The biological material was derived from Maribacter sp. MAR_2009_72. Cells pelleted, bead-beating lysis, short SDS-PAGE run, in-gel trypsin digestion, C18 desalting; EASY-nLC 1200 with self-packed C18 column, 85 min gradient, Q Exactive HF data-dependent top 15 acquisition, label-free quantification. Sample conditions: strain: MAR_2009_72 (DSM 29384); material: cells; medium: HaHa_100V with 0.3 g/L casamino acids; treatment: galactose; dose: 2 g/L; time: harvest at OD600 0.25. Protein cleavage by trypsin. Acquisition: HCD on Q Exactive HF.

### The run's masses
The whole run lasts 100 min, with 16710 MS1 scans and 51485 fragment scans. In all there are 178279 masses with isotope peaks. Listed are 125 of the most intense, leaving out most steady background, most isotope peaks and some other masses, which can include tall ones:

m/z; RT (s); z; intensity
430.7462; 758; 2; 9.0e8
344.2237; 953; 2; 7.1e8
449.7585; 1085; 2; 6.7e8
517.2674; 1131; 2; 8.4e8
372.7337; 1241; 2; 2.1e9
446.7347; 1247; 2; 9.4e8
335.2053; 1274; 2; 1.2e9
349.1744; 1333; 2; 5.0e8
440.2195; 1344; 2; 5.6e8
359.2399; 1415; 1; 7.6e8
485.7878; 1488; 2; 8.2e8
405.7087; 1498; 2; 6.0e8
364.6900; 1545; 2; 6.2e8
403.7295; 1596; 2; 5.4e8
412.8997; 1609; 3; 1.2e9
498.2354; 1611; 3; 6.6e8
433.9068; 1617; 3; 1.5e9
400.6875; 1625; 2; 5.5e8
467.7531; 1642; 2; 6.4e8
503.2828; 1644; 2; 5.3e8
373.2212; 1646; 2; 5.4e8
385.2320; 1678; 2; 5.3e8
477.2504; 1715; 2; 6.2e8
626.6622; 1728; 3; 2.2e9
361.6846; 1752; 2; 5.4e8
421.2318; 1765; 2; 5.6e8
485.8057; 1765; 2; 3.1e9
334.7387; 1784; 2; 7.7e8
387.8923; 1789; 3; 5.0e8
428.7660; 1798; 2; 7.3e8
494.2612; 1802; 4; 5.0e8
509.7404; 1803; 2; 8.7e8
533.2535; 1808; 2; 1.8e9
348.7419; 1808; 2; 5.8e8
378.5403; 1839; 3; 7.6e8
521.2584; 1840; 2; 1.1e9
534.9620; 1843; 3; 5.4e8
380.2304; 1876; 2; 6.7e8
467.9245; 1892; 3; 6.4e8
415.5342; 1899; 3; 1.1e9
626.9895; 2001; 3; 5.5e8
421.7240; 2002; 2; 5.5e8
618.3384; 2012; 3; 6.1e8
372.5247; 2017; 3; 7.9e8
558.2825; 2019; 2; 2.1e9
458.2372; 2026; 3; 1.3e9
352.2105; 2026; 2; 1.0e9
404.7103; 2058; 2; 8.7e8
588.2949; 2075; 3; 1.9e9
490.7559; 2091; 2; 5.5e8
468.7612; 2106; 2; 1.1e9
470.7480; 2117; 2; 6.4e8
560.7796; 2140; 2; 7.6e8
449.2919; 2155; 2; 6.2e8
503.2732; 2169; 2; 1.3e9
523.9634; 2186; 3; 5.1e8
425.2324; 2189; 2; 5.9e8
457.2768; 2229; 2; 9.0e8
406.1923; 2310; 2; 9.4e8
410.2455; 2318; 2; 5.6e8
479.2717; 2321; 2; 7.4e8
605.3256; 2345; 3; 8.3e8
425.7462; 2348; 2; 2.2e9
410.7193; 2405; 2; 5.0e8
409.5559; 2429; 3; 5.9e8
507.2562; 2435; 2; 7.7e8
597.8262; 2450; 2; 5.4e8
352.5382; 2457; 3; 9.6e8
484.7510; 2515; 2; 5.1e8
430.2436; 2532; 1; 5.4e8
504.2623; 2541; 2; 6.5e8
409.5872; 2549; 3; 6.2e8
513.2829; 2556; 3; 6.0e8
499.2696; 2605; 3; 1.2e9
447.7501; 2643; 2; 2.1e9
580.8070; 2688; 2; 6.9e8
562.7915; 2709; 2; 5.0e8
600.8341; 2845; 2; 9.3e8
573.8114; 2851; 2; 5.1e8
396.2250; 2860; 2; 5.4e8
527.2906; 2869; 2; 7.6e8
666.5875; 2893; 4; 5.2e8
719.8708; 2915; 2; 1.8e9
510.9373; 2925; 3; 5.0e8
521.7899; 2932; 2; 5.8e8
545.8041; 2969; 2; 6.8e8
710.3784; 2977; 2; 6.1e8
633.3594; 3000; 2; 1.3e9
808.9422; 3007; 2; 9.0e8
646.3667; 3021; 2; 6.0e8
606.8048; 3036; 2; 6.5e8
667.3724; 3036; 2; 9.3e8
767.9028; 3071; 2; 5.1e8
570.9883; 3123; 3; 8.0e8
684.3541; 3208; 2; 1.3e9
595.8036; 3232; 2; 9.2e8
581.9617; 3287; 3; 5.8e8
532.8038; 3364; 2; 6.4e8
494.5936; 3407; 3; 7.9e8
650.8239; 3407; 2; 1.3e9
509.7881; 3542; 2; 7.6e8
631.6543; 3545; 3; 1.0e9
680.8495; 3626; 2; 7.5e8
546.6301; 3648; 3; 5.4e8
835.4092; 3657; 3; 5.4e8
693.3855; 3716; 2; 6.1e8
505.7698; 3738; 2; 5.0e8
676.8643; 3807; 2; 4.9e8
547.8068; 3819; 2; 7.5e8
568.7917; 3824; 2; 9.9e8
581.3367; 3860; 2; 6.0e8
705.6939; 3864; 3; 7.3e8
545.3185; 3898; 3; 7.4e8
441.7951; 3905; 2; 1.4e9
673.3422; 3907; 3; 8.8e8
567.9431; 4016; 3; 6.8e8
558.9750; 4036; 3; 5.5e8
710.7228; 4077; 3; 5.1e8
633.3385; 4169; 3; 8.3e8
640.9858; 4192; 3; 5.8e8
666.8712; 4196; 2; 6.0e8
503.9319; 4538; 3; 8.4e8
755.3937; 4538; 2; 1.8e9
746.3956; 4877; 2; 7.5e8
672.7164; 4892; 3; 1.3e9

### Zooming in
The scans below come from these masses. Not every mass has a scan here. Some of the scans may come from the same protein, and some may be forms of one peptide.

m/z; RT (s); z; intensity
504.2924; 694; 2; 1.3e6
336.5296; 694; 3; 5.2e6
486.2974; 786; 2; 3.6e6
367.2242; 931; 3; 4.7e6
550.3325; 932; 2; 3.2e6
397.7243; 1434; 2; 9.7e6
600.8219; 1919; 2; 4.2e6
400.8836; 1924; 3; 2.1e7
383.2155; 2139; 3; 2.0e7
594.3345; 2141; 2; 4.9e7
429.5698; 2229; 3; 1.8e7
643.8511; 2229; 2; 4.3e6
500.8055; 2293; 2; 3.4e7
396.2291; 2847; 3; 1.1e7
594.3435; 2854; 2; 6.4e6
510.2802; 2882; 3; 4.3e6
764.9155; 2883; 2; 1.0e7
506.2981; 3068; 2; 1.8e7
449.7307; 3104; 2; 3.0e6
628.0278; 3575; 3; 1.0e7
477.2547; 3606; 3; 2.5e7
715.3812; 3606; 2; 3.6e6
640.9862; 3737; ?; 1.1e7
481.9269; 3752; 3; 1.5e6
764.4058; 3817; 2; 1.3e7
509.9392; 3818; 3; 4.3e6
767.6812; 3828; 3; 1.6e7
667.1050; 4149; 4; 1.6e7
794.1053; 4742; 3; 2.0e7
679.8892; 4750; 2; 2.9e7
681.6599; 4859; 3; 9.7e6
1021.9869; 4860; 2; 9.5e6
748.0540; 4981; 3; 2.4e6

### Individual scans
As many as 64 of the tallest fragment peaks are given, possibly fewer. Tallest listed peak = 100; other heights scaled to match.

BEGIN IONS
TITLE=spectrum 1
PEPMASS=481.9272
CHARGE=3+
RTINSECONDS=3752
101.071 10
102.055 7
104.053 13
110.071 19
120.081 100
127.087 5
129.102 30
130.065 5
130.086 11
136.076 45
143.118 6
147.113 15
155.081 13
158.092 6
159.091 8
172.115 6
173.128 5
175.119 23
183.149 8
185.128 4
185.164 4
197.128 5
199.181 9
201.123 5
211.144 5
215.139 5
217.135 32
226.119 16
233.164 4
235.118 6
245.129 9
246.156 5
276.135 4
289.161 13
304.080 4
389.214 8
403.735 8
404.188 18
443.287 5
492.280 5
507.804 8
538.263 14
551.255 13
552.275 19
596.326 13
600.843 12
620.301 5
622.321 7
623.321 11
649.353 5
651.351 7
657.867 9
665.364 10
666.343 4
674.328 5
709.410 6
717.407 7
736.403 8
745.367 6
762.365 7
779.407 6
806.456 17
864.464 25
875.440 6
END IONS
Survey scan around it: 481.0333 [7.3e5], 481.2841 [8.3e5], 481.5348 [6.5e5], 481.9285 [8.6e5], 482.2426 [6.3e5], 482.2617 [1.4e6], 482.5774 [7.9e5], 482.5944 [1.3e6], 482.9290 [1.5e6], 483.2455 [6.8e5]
Fragment ions:
imm. Q 101.07
imm. F 120.08
imm. Y 136.08
y1-NH3 158.09
y1 175.12
y2 246.16
y3 389.21
b4 538.26
y4 552.28
b5 651.35
y5 665.36
b6 779.41
Sequences that fit:
- KFDFIQLYE[Methyl]AR: 0.90

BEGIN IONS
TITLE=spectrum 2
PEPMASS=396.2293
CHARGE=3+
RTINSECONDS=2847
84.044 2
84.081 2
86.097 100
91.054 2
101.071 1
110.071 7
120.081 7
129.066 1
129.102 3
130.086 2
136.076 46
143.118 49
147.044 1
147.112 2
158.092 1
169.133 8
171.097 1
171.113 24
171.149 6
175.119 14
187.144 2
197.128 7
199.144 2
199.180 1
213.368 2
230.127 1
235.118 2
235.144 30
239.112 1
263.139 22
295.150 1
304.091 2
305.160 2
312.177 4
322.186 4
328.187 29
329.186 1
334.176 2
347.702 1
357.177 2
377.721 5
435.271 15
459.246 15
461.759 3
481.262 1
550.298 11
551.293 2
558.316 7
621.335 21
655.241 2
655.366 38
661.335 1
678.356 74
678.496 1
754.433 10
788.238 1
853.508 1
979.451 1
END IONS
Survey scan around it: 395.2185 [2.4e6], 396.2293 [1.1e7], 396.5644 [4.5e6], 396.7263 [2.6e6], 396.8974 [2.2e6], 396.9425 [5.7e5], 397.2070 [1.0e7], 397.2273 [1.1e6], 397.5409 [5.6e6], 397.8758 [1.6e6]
Fragment ions:
imm. L/I 86.10
imm. H 110.07
imm. F 120.08
imm. Y 136.08
a2 143.12
y1-NH3 158.09
internal-VP-CO 169.13
b2 171.11
internal-VV-CO 171.15
y1 175.12
internal-VP 197.13
internal-VV 199.14
y3++ 230.13
internal-YV-CO 235.14
internal-YV 263.14
y2-NH3 295.15
y2 312.18
y5++ 328.19
b3 334.18
y6++ 377.72
y3 459.25
y4 558.32
y5 655.37
y6 754.43
y7 853.51
Sequences that fit:
- GLYVVPVFHR: 0.99

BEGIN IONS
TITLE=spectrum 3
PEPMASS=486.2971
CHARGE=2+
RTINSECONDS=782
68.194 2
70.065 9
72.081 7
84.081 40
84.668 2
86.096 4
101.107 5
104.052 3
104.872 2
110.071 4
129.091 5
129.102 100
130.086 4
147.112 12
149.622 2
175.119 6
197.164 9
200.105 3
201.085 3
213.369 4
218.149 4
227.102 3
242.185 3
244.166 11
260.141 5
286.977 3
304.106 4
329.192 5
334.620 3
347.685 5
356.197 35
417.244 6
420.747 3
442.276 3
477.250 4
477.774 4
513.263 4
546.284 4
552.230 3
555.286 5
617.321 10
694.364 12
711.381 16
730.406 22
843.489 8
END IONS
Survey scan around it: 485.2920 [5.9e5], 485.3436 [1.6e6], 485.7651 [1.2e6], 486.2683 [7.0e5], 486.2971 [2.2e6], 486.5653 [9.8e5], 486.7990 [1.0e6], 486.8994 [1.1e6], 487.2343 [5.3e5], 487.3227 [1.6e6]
Fragment ions:
imm. K-NH3 84.08
imm. L/I 86.10
a1 101.11
y1-H2O 129.10
y1-NH3 130.09
y1 147.11
y2 218.15
b2 242.19
y4 417.24
y5 546.28
y6 617.32
y7 730.41
y8 843.49
Sequences that fit:
- KILAEAQAK: 0.99

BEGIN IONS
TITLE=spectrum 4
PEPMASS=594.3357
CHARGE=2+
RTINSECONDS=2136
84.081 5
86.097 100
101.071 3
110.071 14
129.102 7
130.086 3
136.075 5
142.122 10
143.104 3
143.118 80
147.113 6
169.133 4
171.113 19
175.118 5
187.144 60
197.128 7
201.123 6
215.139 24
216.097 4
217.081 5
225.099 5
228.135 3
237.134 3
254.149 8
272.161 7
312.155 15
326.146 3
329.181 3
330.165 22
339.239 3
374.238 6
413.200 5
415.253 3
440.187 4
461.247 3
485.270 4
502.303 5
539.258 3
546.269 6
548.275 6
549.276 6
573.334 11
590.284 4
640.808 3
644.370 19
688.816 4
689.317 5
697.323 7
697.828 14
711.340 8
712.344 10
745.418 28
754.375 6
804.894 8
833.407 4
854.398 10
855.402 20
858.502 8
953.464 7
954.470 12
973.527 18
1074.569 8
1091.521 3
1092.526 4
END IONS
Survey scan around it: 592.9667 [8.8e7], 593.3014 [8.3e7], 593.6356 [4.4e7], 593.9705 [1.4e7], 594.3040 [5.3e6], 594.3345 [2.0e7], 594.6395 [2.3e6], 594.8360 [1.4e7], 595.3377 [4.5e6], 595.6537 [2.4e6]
Fragment ions:
imm. K-NH3 84.08
imm. L/I 86.10
imm. Q 101.07
y1-H2O 129.10
y1-NH3 130.09
y1 147.11
a2 187.14
b2-H2O 197.13
b2 215.14
internal-TD 217.08
internal-NI 228.14
b3-H2O 312.16
b3 330.17
y3 374.24
y4-NH3 485.27
y5 573.33
y6 644.37
y7 745.42
y8 858.50
y9 973.53
y10 1074.57
Sequences that fit:
- ITDLTAAQNIK: 0.99

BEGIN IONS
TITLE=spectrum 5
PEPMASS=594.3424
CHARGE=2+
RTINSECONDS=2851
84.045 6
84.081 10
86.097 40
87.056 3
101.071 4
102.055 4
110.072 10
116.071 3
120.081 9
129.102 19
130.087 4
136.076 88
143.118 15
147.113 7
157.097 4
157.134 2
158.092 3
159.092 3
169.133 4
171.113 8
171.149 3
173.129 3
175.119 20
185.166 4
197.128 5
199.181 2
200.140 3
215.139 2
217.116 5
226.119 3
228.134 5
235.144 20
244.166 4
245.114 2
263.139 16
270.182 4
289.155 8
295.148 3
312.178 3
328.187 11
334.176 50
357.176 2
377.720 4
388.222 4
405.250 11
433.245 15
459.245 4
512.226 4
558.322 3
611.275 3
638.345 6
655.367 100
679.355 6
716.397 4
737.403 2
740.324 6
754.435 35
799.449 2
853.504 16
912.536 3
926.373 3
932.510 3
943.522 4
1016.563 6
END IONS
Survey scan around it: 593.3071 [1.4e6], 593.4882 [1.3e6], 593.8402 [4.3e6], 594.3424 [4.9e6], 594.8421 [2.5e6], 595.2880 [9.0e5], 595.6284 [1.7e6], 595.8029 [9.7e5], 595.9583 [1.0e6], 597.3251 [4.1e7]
Fragment ions:
imm. L/I 86.10
imm. H 110.07
imm. F 120.08
imm. Y 136.08
a2 143.12
y1-NH3 158.09
internal-VP-CO 169.13
b2 171.11
y1 175.12
internal-VP 197.13
internal-YV-CO 235.14
internal-YV 263.14
y2-NH3 295.15
y2 312.18
y5++ 328.19
b3 334.18
y6++ 377.72
a4 405.25
b4 433.25
y3 459.25
y5-NH3 638.35
y5 655.37
y6-NH3 737.40
y6 754.44
y7 853.50
y8 1016.56
Sequences that fit:
- GLYVVPVFHR isolated at M+1: 0.99

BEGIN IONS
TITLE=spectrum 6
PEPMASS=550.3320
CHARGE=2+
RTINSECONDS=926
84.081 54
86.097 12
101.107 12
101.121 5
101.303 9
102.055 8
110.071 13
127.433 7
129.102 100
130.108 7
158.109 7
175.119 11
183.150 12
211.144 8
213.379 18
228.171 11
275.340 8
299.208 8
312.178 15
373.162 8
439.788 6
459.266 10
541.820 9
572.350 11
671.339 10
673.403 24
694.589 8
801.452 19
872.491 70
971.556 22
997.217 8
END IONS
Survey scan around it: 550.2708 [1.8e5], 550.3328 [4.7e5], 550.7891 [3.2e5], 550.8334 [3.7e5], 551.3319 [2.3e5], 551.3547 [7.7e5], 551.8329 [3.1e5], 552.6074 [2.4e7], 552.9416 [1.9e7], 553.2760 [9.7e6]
Fragment ions:
imm. K-NH3 84.08
imm. L/I 86.10
a1 101.11
y1 175.12
b2-NH3 211.14
b2 228.17
b3 299.21
y4 459.27
prec-NH3++ 541.82
y5 572.35
y6 673.40
y7 801.45
y8 872.49
y9 971.56
Sequences that fit:
- KVAQTIGVQR: 0.99

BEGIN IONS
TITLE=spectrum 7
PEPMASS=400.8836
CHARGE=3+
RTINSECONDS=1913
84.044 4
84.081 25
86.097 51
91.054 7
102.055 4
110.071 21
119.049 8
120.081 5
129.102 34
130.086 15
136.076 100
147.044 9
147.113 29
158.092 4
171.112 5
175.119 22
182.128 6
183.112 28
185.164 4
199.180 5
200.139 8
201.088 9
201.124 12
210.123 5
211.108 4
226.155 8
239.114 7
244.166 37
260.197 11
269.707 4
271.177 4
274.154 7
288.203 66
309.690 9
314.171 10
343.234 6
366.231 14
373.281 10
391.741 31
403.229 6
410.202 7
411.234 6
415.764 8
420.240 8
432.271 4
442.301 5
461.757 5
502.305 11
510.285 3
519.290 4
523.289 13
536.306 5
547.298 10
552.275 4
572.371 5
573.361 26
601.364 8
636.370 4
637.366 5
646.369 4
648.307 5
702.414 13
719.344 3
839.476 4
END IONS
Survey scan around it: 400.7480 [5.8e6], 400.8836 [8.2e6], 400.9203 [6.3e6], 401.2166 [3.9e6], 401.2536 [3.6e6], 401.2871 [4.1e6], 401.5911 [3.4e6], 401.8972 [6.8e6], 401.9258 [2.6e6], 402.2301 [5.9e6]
Fragment ions:
imm. L/I 86.10
imm. H 110.07
imm. Y 136.08
y1-NH3 158.09
y1 175.12
internal-TV-H2O 183.11
internal-TV 201.12
internal-TH 239.11
y2-NH3 271.18
y2 288.20
internal-VVD 314.17
y3 403.23
y7-H2O++ 411.23
y7++ 420.24
y8-H2O++ 461.76
y9-H2O++ 510.29
y9++ 519.29
y5 601.36
y6 702.41
y7 839.48
Sequences that fit:
- YPTHTVVDLR: 0.99
Probably co-isolated: RFKDVLVVPK/3 at m/z 400.92, with y1 147.11, y2 244.17, y3 343.23, b3 432.27, y4 442.30, b4 547.30, b5 646.37

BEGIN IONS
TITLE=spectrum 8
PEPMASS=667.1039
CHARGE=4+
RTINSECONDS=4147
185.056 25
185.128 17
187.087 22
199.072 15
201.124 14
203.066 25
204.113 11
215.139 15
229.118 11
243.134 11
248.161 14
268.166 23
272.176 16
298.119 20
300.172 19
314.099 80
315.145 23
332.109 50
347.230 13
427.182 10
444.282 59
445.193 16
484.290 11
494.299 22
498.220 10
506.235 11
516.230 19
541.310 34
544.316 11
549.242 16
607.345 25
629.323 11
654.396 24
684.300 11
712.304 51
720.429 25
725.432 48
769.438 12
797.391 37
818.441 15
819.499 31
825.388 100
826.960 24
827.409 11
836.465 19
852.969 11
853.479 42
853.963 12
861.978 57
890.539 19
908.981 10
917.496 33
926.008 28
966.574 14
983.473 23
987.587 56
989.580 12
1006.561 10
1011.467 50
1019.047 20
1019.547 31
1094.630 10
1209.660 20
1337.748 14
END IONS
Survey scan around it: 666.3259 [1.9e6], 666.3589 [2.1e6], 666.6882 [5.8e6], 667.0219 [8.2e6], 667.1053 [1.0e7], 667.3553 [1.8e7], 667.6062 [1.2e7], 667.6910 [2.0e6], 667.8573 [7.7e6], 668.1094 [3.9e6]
Fragment ions:
b2-H2O 185.06
internal-LA 185.13
internal-TV 201.12
b2 203.07
internal-EL-CO 215.14
internal-EL 243.13
internal-LW-CO 272.18
internal-LW 300.17
b3-H2O 314.10
internal-WQ 315.15
b3 332.11
y3 347.23
b4-H2O 427.18
b4 445.19
y4 484.29
b5-H2O 498.22
b5 516.23
y5 541.31
y6 654.40
y7 725.43
y14++ 769.44
b7-H2O 797.39
y8-NH3 836.47
y16-H2O++ 852.97
y16++ 861.98
y17-NH3++ 917.50
y17++ 926.01
y9 966.57
y18++ 1019.05
y18++ 13C 1019.55
y10 1094.63
y11 1209.66
y12 1337.75
Sequences that fit:
- DSELALWQANTVKDQLQALGHTVK: 0.99
Probably co-isolated: RYDNYIWPAVLYPVTK/3 at m/z 666.69, with y2 248.16, y4 444.28, b4 549.24, y5 607.35, b5 712.30, y6 720.43, y7 819.50, b6 825.39, y8 890.54, y9 987.59, b7 1011.47

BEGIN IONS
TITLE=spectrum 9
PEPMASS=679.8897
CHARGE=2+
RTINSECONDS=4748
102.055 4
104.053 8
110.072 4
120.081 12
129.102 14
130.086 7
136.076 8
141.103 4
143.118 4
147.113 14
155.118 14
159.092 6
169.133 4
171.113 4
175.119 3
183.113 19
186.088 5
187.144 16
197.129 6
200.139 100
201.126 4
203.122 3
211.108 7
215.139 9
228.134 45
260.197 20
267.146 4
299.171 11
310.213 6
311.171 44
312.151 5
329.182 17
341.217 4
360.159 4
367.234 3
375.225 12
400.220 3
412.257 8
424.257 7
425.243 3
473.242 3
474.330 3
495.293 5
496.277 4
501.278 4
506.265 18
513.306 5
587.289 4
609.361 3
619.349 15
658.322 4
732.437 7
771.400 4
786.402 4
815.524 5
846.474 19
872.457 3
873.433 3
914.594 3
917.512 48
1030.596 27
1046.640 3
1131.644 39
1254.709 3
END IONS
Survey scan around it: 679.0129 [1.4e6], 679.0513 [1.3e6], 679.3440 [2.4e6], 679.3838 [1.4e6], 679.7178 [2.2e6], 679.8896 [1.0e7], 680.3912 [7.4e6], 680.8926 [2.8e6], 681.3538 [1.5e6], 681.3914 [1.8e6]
Fragment ions:
imm. M 104.05
y1-H2O 129.10
y1-NH3 130.09
y1 147.11
internal-AN 186.09
internal-LT-CO 187.14
internal-LT-H2O 197.13
a2 200.14
b2-NH3 211.11
internal-LT 215.14
b2 228.13
y2 260.20
internal-IAN 299.17
b3-H2O 311.17
b3 329.18
internal-NLL 341.22
internal-LMD 360.16
y3 375.23
internal-TIAN 400.22
internal-IANL 412.26
b4-H2O 424.26
b4-NH3 425.24
internal-LLMD 473.24
b5-H2O 495.29
b5-NH3 496.28
y4 506.27
b5 513.31
y5 619.35
y6 732.44
y7 846.47
y8 917.51
y9 1030.60
y10 1131.64
Sequences that fit:
- NLTIANLLMDLK: 0.99

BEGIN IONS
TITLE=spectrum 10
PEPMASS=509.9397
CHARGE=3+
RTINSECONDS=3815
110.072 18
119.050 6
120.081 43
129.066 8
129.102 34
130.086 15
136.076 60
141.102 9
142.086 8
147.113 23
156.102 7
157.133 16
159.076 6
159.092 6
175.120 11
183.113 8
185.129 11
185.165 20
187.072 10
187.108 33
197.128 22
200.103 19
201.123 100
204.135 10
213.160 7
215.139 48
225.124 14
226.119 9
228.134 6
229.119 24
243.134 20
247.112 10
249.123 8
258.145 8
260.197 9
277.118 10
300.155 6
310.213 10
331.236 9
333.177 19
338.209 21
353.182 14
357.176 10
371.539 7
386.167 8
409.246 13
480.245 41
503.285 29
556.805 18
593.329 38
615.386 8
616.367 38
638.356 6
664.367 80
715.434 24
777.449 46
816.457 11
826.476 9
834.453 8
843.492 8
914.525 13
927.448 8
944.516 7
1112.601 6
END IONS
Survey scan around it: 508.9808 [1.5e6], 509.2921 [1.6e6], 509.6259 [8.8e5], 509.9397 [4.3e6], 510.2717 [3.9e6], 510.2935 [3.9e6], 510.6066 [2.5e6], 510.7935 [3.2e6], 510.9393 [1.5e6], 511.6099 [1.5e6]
Fragment ions:
y1-H2O 129.10
y1-NH3 130.09
y1 147.11
a2 201.12
b2 229.12
y2 260.20
b3 300.16
y3 331.24
internal-IGDA 357.18
internal-ADAQ 386.17
y5 503.29
y6 616.37
y7 715.43
y8-NH3 826.48
y8 843.49
y9 914.53
Sequences that fit:
- DIADAQAQVIGDALK: 0.99

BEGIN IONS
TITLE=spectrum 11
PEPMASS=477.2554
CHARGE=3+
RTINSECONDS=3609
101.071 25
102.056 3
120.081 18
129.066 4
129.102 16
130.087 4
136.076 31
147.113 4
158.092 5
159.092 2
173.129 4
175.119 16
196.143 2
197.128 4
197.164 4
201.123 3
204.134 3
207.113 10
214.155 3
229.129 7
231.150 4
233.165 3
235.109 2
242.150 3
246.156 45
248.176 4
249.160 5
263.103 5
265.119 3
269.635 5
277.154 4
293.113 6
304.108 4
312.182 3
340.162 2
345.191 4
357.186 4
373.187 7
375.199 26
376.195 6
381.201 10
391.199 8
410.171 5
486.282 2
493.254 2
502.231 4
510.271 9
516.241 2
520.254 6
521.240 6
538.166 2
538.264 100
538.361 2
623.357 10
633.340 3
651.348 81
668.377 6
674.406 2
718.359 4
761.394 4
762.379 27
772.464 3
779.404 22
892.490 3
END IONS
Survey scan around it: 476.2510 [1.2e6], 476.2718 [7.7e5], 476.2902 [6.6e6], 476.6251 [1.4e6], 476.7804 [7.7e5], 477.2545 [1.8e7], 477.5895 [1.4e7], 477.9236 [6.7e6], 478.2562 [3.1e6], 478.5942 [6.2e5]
Against scan 1, the neutral mass is about 14.02 Da lighter. The peaks in common include scan 1's b4, b5, b6, y1 and y2. Moved by the same mass: that scan's y3 to 375.20.
Fragment ions:
imm. Q 101.07
imm. E 102.06
imm. F 120.08
imm. Y 136.08
y1-NH3 158.09
y1 175.12
internal-IQ-CO 214.16
y2-NH3 229.13
internal-FD-CO 235.11
internal-IQ 242.15
y2 246.16
a2 248.18
internal-LY-CO 249.16
internal-FD 263.10
internal-YE-CO 265.12
b4++ 269.64
internal-LY 277.15
internal-YE 293.11
y3-H2O 357.19
b3-H2O 373.19
y3 375.20
b6-H2O++ 381.20
b3 391.20
internal-FDF 410.17
a4 510.27
b4-H2O 520.25
b4-NH3 521.24
b4 538.26
a5 623.36
b5-H2O 633.34
b5 651.35
b6-H2O 761.39
b6-NH3 762.38
b6 779.40
b7 892.49
Sequences that fit:
- KFDFIQLYEAR: 0.99

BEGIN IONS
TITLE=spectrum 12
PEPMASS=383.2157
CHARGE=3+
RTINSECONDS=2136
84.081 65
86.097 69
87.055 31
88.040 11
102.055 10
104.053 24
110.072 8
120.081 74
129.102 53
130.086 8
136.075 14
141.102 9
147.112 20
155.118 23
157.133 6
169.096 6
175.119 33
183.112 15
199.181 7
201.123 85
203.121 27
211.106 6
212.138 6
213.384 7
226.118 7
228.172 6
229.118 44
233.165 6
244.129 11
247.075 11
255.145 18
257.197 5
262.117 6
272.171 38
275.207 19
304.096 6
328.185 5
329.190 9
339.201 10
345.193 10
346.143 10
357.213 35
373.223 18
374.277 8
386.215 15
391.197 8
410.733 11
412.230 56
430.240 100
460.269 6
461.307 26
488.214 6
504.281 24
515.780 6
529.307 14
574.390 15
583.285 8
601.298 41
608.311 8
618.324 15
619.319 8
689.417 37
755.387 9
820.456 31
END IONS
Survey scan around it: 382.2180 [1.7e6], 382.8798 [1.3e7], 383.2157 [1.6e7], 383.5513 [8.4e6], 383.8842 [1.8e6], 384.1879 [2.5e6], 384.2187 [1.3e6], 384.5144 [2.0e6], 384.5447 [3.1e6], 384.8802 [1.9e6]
Fragment ions:
imm. K-NH3 84.08
imm. L/I 86.10
imm. D 88.04
imm. E 102.06
imm. M 104.05
y1-H2O 129.10
y1-NH3 130.09
y1 147.11
a2 201.12
b2-H2O 211.11
b2 229.12
y2-H2O 257.20
y2 275.21
b3 328.19
internal-VMD 346.14
y3 374.28
y7++ 410.73
y8++ 460.27
y4 461.31
y9-H2O++ 515.78
y5 574.39
y6 689.42
y7 820.46
Sequences that fit:
- VEVMDISVKK: 0.90

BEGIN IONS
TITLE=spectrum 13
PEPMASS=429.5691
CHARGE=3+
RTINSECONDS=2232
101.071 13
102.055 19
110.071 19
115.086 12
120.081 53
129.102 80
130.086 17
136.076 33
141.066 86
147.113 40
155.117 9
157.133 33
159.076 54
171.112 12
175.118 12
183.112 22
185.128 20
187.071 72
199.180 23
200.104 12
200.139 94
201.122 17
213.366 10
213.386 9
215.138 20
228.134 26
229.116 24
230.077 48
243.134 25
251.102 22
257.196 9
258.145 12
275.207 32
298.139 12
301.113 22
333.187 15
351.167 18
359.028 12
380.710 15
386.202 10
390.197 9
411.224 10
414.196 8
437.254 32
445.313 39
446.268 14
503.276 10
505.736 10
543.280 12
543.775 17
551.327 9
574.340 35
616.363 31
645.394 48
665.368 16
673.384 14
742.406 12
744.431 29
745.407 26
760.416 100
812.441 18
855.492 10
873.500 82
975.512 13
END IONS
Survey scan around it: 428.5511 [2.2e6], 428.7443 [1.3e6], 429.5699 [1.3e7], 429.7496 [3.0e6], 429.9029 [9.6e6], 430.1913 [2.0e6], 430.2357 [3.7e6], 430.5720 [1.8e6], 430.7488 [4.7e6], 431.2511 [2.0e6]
Fragment ions:
imm. E 102.06
y1-H2O 129.10
y1-NH3 130.09
y1 147.11
a2 159.08
b2 187.07
y2-H2O 257.20
y2 275.21
b3 301.11
y7++ 380.71
a4 386.20
b4 414.20
y8++ 437.25
y4 445.31
y6 645.39
y7-H2O 742.41
y7 760.42
y8-H2O 855.49
y8 873.50
Sequences that fit:
- ADNILDAEGIKK: 0.99

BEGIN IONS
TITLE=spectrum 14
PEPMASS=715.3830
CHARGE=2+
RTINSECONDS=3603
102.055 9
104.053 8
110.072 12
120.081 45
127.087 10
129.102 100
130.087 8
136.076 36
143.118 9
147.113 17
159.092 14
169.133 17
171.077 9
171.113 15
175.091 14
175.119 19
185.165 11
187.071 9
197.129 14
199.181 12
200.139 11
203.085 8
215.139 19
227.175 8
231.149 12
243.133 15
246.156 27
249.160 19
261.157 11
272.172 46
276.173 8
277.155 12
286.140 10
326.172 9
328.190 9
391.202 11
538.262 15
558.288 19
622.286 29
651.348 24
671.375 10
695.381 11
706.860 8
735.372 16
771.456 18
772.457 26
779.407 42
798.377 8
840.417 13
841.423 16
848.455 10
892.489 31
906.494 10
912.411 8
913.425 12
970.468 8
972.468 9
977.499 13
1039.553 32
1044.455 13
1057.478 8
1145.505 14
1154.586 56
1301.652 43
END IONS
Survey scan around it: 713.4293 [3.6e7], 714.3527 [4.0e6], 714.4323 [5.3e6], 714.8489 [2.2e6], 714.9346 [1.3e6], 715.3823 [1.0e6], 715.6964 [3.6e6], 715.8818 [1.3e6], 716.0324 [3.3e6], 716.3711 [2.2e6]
The same neutral mass as scan 11, at another charge and at about the same time. Shared peaks include scan 11's b3, b4, b5, b6, b7, y1 and y2.
Fragment ions:
imm. E 102.06
imm. F 120.08
imm. Y 136.08
y1 175.12
y2 246.16
b2 276.17
y5++ 326.17
b3 391.20
b4 538.26
b5 651.35
prec-NH3++ 706.86
b6 779.41
b7 892.49
y8 1039.55
y9 1154.59
y10 1301.65
Sequences that fit:
- KFDFIQLYEAR: 0.90

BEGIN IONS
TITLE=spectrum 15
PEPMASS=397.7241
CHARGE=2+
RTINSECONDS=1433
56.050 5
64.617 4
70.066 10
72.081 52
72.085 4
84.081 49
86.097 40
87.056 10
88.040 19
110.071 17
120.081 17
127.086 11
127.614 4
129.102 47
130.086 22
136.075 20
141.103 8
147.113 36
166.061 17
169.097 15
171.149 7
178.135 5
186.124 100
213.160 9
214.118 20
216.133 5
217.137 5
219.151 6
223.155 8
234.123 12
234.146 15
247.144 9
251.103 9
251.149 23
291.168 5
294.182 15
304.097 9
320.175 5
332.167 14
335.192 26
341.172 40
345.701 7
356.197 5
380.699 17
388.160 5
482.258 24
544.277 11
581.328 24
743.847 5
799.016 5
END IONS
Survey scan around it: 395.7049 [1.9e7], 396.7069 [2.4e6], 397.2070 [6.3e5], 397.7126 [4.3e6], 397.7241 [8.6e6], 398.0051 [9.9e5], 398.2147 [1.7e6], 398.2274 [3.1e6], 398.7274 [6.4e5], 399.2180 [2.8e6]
Fragment ions:
imm. V 72.08
imm. K-NH3 84.08
a1 87.06
imm. F 120.08
y1-H2O 129.10
y1-NH3 130.09
y1 147.11
a2 186.12
b2 214.12
y2-H2O 216.13
internal-VF-CO 219.15
y2 234.15
internal-VF 247.14
y5++ 291.17
y3 335.19
y4 482.26
b5-NH3 544.28
y5 581.33
Sequences that fit:
- NVVFTSK: 0.98

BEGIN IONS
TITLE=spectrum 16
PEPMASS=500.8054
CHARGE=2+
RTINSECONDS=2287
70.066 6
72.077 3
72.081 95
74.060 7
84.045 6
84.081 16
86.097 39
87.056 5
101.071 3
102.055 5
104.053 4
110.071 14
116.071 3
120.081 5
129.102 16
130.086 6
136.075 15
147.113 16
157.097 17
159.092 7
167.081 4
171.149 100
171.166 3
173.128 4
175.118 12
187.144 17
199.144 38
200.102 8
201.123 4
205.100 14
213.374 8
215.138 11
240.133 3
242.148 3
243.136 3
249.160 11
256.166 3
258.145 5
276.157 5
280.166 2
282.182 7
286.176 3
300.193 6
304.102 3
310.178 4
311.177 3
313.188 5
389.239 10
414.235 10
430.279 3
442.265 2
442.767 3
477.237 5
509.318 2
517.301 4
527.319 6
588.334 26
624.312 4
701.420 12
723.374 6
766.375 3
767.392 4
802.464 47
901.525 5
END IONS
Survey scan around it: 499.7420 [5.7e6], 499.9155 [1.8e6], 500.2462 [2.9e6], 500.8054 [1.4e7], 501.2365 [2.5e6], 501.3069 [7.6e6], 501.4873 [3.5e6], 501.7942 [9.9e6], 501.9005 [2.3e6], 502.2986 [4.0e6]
Fragment ions:
imm. V 72.08
imm. T 74.06
imm. E-H2O 84.05
imm. K-NH3 84.08
imm. L/I 86.10
imm. Q 101.07
imm. E 102.06
y1-H2O 129.10
y1-NH3 130.09
y1 147.11
a2 171.15
internal-VT-CO 173.13
internal-TL-CO 187.14
b2 199.14
internal-AQ 200.10
internal-VT 201.12
internal-TL 215.14
internal-QI 242.15
internal-IE 243.14
y2-H2O 258.15
y2 276.16
b3-H2O 282.18
internal-TLA 286.18
b3 300.19
internal-LAQ 313.19
y3 389.24
internal-TLAQ 414.24
y8-H2O++ 442.27
y4 517.30
y5 588.33
y6 701.42
y7 802.46
y8 901.53
Sequences that fit:
- VVTLAQIEK: 0.99

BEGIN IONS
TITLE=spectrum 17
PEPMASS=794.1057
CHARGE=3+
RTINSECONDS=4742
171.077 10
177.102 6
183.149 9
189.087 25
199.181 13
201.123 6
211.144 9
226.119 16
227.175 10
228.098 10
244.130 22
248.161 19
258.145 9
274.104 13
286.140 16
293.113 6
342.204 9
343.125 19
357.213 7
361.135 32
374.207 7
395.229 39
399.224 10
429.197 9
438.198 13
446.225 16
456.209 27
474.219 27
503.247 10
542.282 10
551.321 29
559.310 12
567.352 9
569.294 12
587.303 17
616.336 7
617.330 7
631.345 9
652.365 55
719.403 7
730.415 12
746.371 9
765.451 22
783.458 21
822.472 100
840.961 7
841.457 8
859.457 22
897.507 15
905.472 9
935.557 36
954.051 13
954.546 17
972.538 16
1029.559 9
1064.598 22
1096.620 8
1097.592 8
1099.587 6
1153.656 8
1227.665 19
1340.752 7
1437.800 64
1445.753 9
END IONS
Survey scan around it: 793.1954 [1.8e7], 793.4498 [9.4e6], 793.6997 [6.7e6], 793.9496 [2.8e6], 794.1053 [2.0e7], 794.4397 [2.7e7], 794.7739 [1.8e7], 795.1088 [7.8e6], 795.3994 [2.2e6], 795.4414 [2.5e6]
Fragment ions:
b2-H2O 171.08
internal-PL-CO 183.15
b2 189.09
internal-LI-CO 199.18
internal-PL 211.14
internal-LI 227.18
b3-H2O 228.10
internal-DK 244.13
y2 248.16
internal-TGV 258.15
internal-TGD 274.10
internal-GDL 286.14
internal-YE 293.11
internal-DLI 342.20
b4-H2O 343.13
internal-LDK 357.21
b4 361.14
internal-PLY 374.21
y3 395.23
internal-GDLI 399.22
a5 446.23
b5-H2O 456.21
b5 474.22
internal-PLYE 503.25
y5 551.32
a6 559.31
b6-H2O 569.29
b6 587.30
internal-PLYEL 616.34
y6 652.37
y13++ 719.40
y7 765.45
y14++ 783.46
y8 822.47
y15++ 840.96
y15++ 13C 841.46
y16++ 897.51
y9 935.56
y17++ 954.05
y17++ 13C 954.55
y10 1064.60
y20++ 1096.62
b11 1153.66
y11 1227.67
y12 1340.75
y13 1437.80
b13 1445.75
Sequences that fit:
- STGDLILDKPLYELGITGVFTK: 0.99

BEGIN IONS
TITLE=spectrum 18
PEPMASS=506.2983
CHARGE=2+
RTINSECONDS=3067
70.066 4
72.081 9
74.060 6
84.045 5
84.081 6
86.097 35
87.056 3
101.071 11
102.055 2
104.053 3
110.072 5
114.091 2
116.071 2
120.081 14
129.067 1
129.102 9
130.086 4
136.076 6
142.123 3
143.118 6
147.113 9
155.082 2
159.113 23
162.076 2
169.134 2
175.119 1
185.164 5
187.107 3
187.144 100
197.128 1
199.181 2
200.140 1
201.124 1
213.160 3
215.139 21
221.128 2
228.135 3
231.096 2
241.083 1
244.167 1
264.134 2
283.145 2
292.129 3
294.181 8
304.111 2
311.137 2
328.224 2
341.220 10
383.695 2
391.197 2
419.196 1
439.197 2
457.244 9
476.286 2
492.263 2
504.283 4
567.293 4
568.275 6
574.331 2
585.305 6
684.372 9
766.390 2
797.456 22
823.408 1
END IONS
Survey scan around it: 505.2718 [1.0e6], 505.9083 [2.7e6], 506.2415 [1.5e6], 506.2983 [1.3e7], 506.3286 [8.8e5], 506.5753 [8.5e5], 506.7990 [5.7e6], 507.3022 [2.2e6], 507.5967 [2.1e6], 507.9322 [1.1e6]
Fragment ions:
imm. V 72.08
a1 74.06
imm. Q-NH3 84.05
imm. K-NH3 84.08
imm. L/I 86.10
imm. Q 101.07
imm. F 120.08
y1-H2O 129.10
y1-NH3 130.09
imm. Y 136.08
y1 147.11
internal-LV-CO 185.16
a2 187.14
b2-H2O 197.13
internal-VQ-CO 200.14
internal-LV 213.16
b2 215.14
internal-VQ 228.14
internal-QY-CO 264.13
internal-YF-CO 283.15
internal-QY 292.13
y2 294.18
internal-YF 311.14
b3 328.22
internal-LVQ 341.22
internal-VQY 391.20
internal-QYF 439.20
y3 457.24
internal-LVQY 504.28
y4-H2O 567.29
y4-NH3 568.28
y4 585.31
y5 684.37
y6 797.46
Sequences that fit:
- TILVQYFK: 0.99

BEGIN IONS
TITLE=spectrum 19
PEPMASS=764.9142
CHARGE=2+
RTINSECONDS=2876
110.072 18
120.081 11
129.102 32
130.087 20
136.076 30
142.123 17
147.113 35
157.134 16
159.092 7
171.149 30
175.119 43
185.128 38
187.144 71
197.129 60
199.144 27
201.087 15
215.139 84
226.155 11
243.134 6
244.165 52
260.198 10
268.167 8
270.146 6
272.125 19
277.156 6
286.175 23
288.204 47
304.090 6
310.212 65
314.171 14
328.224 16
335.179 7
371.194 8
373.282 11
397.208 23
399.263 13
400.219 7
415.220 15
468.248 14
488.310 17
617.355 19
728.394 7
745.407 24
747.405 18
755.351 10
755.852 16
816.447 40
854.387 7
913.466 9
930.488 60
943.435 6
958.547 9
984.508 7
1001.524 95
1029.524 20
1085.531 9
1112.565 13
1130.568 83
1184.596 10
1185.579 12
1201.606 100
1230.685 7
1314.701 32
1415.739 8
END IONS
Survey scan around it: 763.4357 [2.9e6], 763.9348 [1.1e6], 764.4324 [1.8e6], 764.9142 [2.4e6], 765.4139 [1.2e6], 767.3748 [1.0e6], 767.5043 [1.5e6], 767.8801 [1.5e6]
Fragment ions:
y1-H2O 129.10
y1-NH3 130.09
y1 147.11
internal-IA-CO 157.13
internal-IA 185.13
a2 187.14
b2-H2O 197.13
internal-AE 201.09
b2 215.14
y2 260.20
internal-TIA-H2O 268.17
internal-AEA 272.13
internal-TIA 286.18
b3-H2O 310.21
internal-IAE 314.17
b3 328.22
y3 373.28
b4 399.26
y7-NH3++ 400.22
internal-TIAE 415.22
y4 488.31
y5 617.36
y6-NH3 728.39
y6 745.41
y7 816.45
y8-NH3 913.47
y8 930.49
y9-NH3 984.51
y9 1001.52
y10-H2O 1112.57
y10 1130.57
y11-NH3 1184.60
y11 1201.61
y12 1314.70
y13 1415.74
Sequences that fit:
- ITIAEANAQEDLIK: 0.99

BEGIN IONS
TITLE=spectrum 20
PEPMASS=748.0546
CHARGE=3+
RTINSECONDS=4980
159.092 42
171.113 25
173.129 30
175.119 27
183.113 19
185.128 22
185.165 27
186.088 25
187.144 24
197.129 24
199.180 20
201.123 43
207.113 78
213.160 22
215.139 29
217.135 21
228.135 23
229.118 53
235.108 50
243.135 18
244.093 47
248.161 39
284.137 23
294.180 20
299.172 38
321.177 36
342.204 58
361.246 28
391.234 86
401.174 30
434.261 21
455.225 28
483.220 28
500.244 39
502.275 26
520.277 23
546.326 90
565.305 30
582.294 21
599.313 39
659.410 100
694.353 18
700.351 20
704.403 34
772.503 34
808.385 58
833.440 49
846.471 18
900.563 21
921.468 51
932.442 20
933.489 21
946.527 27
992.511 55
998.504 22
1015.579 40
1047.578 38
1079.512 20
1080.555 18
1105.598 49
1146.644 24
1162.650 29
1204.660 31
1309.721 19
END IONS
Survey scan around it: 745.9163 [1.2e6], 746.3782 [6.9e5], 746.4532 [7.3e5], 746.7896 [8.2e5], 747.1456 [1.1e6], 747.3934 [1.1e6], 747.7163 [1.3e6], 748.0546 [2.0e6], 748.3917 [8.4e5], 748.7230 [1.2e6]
Fragment ions:
a2 201.12
b2 229.12
internal-GGE 244.09
y2 248.16
internal-IGQ 299.17
b3 342.20
y3 361.25
y5 546.33
y6 659.41
b9 932.44
y18-NH3++ 998.50
y9 1015.58
b10 1079.51
y10 1162.65
y11 1309.72
Sequences that fit:
- IDIVGGETM[Oxidation]FFDQIIGQITK isolated at M+1: 0.99

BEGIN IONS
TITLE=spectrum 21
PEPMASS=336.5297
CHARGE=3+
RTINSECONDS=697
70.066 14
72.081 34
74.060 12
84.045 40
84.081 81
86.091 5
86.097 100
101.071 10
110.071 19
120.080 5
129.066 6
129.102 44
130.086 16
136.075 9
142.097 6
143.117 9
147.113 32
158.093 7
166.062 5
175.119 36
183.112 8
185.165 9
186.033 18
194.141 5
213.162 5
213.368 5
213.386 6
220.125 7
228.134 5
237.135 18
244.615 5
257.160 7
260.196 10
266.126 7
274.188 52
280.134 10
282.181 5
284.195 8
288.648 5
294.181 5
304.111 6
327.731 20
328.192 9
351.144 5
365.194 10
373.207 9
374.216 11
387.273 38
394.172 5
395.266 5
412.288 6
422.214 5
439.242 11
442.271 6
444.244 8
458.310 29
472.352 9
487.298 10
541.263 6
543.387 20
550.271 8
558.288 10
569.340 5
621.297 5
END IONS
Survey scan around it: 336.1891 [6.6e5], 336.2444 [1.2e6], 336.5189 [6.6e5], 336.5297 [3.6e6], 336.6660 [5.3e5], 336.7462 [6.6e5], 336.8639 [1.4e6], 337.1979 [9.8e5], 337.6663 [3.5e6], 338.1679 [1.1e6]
Fragment ions:
imm. V 72.08
imm. Q-NH3 84.05
imm. L/I 86.10
imm. Q 101.07
imm. H 110.07
y1-NH3 158.09
y1 175.12
y3++ 194.14
b2 237.14
y2-NH3 257.16
y2 274.19
internal-ALV 284.20
b3 365.19
y3 387.27
b4 422.21
y4 458.31
b5 550.27
y5-NH3 569.34
Sequences that fit:
- VHQGQALVR: 0.99

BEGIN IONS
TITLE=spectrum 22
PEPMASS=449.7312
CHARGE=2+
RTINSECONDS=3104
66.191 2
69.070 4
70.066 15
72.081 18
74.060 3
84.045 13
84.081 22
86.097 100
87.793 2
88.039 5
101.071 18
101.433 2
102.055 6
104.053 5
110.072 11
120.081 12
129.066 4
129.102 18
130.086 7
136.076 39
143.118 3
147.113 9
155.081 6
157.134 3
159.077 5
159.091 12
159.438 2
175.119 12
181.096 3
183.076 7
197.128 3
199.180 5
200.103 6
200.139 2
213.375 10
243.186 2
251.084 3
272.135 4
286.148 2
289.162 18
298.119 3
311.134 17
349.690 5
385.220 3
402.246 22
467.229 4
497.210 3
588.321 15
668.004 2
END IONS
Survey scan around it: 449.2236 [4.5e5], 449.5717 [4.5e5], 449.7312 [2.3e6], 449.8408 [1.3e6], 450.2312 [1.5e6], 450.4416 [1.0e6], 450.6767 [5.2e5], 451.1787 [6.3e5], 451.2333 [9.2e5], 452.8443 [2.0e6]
Fragment ions:
a1 84.05
imm. L/I 86.10
imm. Q 101.07
a2 155.08
imm. W 159.09
y1 175.12
b2 183.08
internal-AQ 200.10
y2-NH3 272.14
y4-NH3++ 286.15
y2 289.16
b3 311.13
y3-NH3 385.22
y3 402.25
b4 497.21
y4 588.32
Sequences that fit:
- [Gln->pyro-Glu]-QAQWLNR: 0.99

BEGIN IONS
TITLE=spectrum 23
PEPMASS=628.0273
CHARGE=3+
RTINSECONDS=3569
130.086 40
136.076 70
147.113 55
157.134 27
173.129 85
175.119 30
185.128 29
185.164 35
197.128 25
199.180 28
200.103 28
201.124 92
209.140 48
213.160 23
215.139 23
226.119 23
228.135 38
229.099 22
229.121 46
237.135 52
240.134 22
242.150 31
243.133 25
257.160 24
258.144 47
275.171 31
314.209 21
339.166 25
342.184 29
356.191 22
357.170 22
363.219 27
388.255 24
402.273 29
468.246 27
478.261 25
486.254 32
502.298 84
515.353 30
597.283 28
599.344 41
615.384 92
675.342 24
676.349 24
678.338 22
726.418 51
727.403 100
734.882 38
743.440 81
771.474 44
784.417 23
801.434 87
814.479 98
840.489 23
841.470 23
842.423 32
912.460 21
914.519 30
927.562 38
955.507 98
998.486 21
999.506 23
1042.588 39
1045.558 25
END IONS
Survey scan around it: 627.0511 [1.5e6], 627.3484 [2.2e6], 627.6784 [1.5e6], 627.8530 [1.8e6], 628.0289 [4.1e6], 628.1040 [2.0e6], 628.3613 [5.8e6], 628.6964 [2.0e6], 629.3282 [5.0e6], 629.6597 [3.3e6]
Fragment ions:
y1-NH3 130.09
y1 147.11
internal-LA-CO 157.13
internal-LA 185.13
internal-AQ 200.10
a2 201.12
internal-EL-CO 215.14
internal-IN 228.14
b2 229.12
internal-LQ 242.15
internal-EL 243.13
y2-H2O 257.16
y2-NH3 258.14
y2 275.17
internal-QIN 356.19
y3 388.26
b4-H2O 468.25
b8++ 478.26
b4 486.25
y4 502.30
b5 599.34
y5 615.38
y6-NH3 726.42
b6 727.40
y6 743.44
y7 814.48
b7 840.49
y8 927.56
b8 955.51
y9 1042.59
Sequences that fit:
- LDKELQIDLAQINIQK: 0.99

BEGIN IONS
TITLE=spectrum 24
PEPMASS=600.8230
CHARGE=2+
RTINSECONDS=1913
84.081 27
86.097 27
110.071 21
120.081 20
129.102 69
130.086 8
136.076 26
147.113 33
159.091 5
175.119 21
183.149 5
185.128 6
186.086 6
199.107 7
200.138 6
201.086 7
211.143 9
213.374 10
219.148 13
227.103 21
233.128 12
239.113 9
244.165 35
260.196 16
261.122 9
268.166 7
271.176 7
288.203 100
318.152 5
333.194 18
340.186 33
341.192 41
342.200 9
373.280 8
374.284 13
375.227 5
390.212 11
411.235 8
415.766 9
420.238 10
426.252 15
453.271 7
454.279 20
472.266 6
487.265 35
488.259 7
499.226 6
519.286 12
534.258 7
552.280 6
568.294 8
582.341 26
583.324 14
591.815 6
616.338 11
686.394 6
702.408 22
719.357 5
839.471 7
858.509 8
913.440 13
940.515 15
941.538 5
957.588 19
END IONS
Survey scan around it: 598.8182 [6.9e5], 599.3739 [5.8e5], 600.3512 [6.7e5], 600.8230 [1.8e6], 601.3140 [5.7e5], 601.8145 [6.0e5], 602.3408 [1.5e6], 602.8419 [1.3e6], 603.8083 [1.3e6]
The same neutral mass as scan 7, in a different charge state and at about the same time. Recurring here: that scan's y1, y2, y6, y7, y7++ and y9++.
Fragment ions:
imm. L/I 86.10
imm. H 110.07
imm. Y 136.08
y1 175.12
a2 233.13
b2 261.12
y2-NH3 271.18
y2 288.20
y7-H2O++ 411.24
y7++ 420.24
b4 499.23
y9++ 519.29
prec-H2O++ 591.82
y6 702.41
y7 839.47
b8 913.44
y8 940.52
Sequences that fit:
- YPTHTVVDLR: 0.99

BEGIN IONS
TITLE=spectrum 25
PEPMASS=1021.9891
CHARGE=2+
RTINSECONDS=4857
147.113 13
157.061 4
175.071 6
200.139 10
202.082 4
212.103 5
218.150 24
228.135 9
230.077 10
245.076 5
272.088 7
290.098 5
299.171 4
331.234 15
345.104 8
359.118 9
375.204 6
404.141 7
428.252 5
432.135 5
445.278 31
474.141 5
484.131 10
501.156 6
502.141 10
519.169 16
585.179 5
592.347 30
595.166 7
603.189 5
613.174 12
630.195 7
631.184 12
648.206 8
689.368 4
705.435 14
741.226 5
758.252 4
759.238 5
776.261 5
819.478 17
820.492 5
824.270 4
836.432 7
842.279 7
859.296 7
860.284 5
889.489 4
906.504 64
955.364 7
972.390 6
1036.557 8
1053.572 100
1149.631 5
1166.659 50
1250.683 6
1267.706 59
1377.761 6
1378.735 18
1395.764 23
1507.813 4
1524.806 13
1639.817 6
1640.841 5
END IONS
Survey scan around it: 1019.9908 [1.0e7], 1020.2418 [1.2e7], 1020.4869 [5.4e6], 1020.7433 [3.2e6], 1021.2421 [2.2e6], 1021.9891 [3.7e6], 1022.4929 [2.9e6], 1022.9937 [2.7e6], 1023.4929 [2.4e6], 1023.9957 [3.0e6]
Fragment ions:
y1 147.11
b2-H2O 157.06
b2 175.07
y2-H2O 200.14
internal-SN 202.08
y2 218.15
internal-NL 228.14
internal-DN 230.08
internal-DE 245.08
b3-H2O 272.09
b3 290.10
internal-NLA 299.17
y3 331.23
internal-DND 345.10
internal-NDE 359.12
internal-NLF 375.20
b4 404.14
y4-NH3 428.25
internal-SDND 432.14
y4 445.28
b5-H2O 501.16
b5-NH3 502.14
b5 519.17
y5 592.35
b6-H2O 630.20
b6-NH3 631.18
b6 648.21
y6 705.44
b7-H2O 758.25
b7-NH3 759.24
y7 819.48
b8-NH3 860.28
y8 906.50
b9-H2O 972.39
y9 1053.57
y10-NH3 1149.63
y10 1166.66
y11-NH3 1250.68
y11 1267.71
y12-H2O 1377.76
y12-NH3 1378.74
y12 1395.76
y13 1524.81
Sequences that fit:
- SSDNDEQTLFSNLFNLAK: 0.99

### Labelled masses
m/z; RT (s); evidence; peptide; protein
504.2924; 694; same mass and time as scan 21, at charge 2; VHQGQALVR; Uncharacterized membrane protein YqiK, contains Band7/PHB/SPFH domain (A0A1H4S998)
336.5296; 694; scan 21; VHQGQALVR; Uncharacterized membrane protein YqiK, contains Band7/PHB/SPFH domain (A0A1H4S998)
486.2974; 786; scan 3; KILAEAQAK; Uncharacterized membrane protein YqiK, contains Band7/PHB/SPFH domain (A0A1H4S998)
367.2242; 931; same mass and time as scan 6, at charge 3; KVAQTIGVQR; Uncharacterized membrane protein YqiK, contains Band7/PHB/SPFH domain (A0A1H4S998)
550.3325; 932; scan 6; KVAQTIGVQR; Uncharacterized membrane protein YqiK, contains Band7/PHB/SPFH domain (A0A1H4S998)
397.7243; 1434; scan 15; NVVFTSK; Hydroxymethylbilane synthase (A0ABY0UW83)
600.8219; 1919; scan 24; YPTHTVVDLR; Hydroxymethylbilane synthase (A0ABY0UW83)
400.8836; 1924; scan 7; YPTHTVVDLR; Hydroxymethylbilane synthase (A0ABY0UW83)
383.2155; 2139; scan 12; VEVMDISVKK; Uncharacterized membrane protein YqiK, contains Band7/PHB/SPFH domain (A0A1H4S998)
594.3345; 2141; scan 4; ITDLTAAQNIK; Uncharacterized membrane protein YqiK, contains Band7/PHB/SPFH domain (A0A1H4S998)
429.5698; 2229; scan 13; ADNILDAEGIKK; Uncharacterized membrane protein YqiK, contains Band7/PHB/SPFH domain (A0A1H4S998)
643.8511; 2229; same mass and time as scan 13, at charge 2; ADNILDAEGIKK; Uncharacterized membrane protein YqiK, contains Band7/PHB/SPFH domain (A0A1H4S998)
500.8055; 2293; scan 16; VVTLAQIEK; Uncharacterized membrane protein YqiK, contains Band7/PHB/SPFH domain (A0A1H4S998)
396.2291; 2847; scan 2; GLYVVPVFHR; Uncharacterized membrane protein YqiK, contains Band7/PHB/SPFH domain (A0A1H4S998)
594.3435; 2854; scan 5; GLYVVPVFHR isolated at M+1; Uncharacterized membrane protein YqiK, contains Band7/PHB/SPFH domain (A0A1H4S998)
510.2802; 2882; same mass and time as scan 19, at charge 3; ITIAEANAQEDLIK; Uncharacterized membrane protein YqiK, contains Band7/PHB/SPFH domain (A0A1H4S998)
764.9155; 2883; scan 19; ITIAEANAQEDLIK; Uncharacterized membrane protein YqiK, contains Band7/PHB/SPFH domain (A0A1H4S998)
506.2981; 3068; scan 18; TILVQYFK; -
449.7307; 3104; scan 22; [Gln->pyro-Glu]-QAQWLNR; Hydroxymethylbilane synthase (A0ABY0UW83)
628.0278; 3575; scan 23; LDKELQIDLAQINIQK; Uncharacterized membrane protein YqiK, contains Band7/PHB/SPFH domain (A0A1H4S998)
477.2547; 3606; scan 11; KFDFIQLYEAR; Uncharacterized membrane protein YqiK, contains Band7/PHB/SPFH domain (A0A1H4S998)
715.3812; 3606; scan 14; KFDFIQLYEAR; Uncharacterized membrane protein YqiK, contains Band7/PHB/SPFH domain (A0A1H4S998)
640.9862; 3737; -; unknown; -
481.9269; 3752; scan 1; KFDFIQLYE[Methyl]AR; Uncharacterized membrane protein YqiK, contains Band7/PHB/SPFH domain (A0A1H4S998)
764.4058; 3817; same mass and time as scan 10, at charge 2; DIADAQAQVIGDALK; Uncharacterized membrane protein YqiK, contains Band7/PHB/SPFH domain (A0A1H4S998)
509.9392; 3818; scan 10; DIADAQAQVIGDALK; Uncharacterized membrane protein YqiK, contains Band7/PHB/SPFH domain (A0A1H4S998)
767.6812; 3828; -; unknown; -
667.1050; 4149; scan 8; DSELALWQANTVKDQLQALGHTVK; Hydroxymethylbilane synthase (A0ABY0UW83)
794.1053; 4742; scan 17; STGDLILDKPLYELGITGVFTK; Hydroxymethylbilane synthase (A0ABY0UW83)
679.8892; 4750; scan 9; NLTIANLLMDLK; Uncharacterized membrane protein YqiK, contains Band7/PHB/SPFH domain (A0A1H4S998)
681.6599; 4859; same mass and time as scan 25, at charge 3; SSDNDEQTLFSNLFNLAK; Uncharacterized membrane protein YqiK, contains Band7/PHB/SPFH domain (A0A1H4S998)
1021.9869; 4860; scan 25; SSDNDEQTLFSNLFNLAK; Uncharacterized membrane protein YqiK, contains Band7/PHB/SPFH domain (A0A1H4S998)
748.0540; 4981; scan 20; IDIVGGETM[Oxidation]FFDQIIGQITK isolated at M+1; Uncharacterized membrane protein YqiK, contains Band7/PHB/SPFH domain (A0A1H4S998)

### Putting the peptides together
- Scans 1, 2, 3, 4, 5, 6, 9, 10, 11, 12, 13, 14, 16, 19, 20, 21, 23 and 25: 15 peptides of Uncharacterized membrane protein YqiK, contains Band7/PHB/SPFH domain (SAMN05192540_3096, A0A1H4S998, Maribacter dokdonensis). These scans cover residues 33-41, 54-73, 111-120, 145-155, 193-215, 332-340, 389-402, 440-448, 543-573, 577-596, 647-658 and 661-678 of its 688 residues.
- Scans 7, 8, 15, 17, 22 and 24: 5 peptides of Hydroxymethylbilane synthase (SAMN05192545_3248, A0ABY0UW83, Maribacter dokdonensis). These scans cover residues 11-34, 40-61, 129-145 and 354-360 of its 526 residues.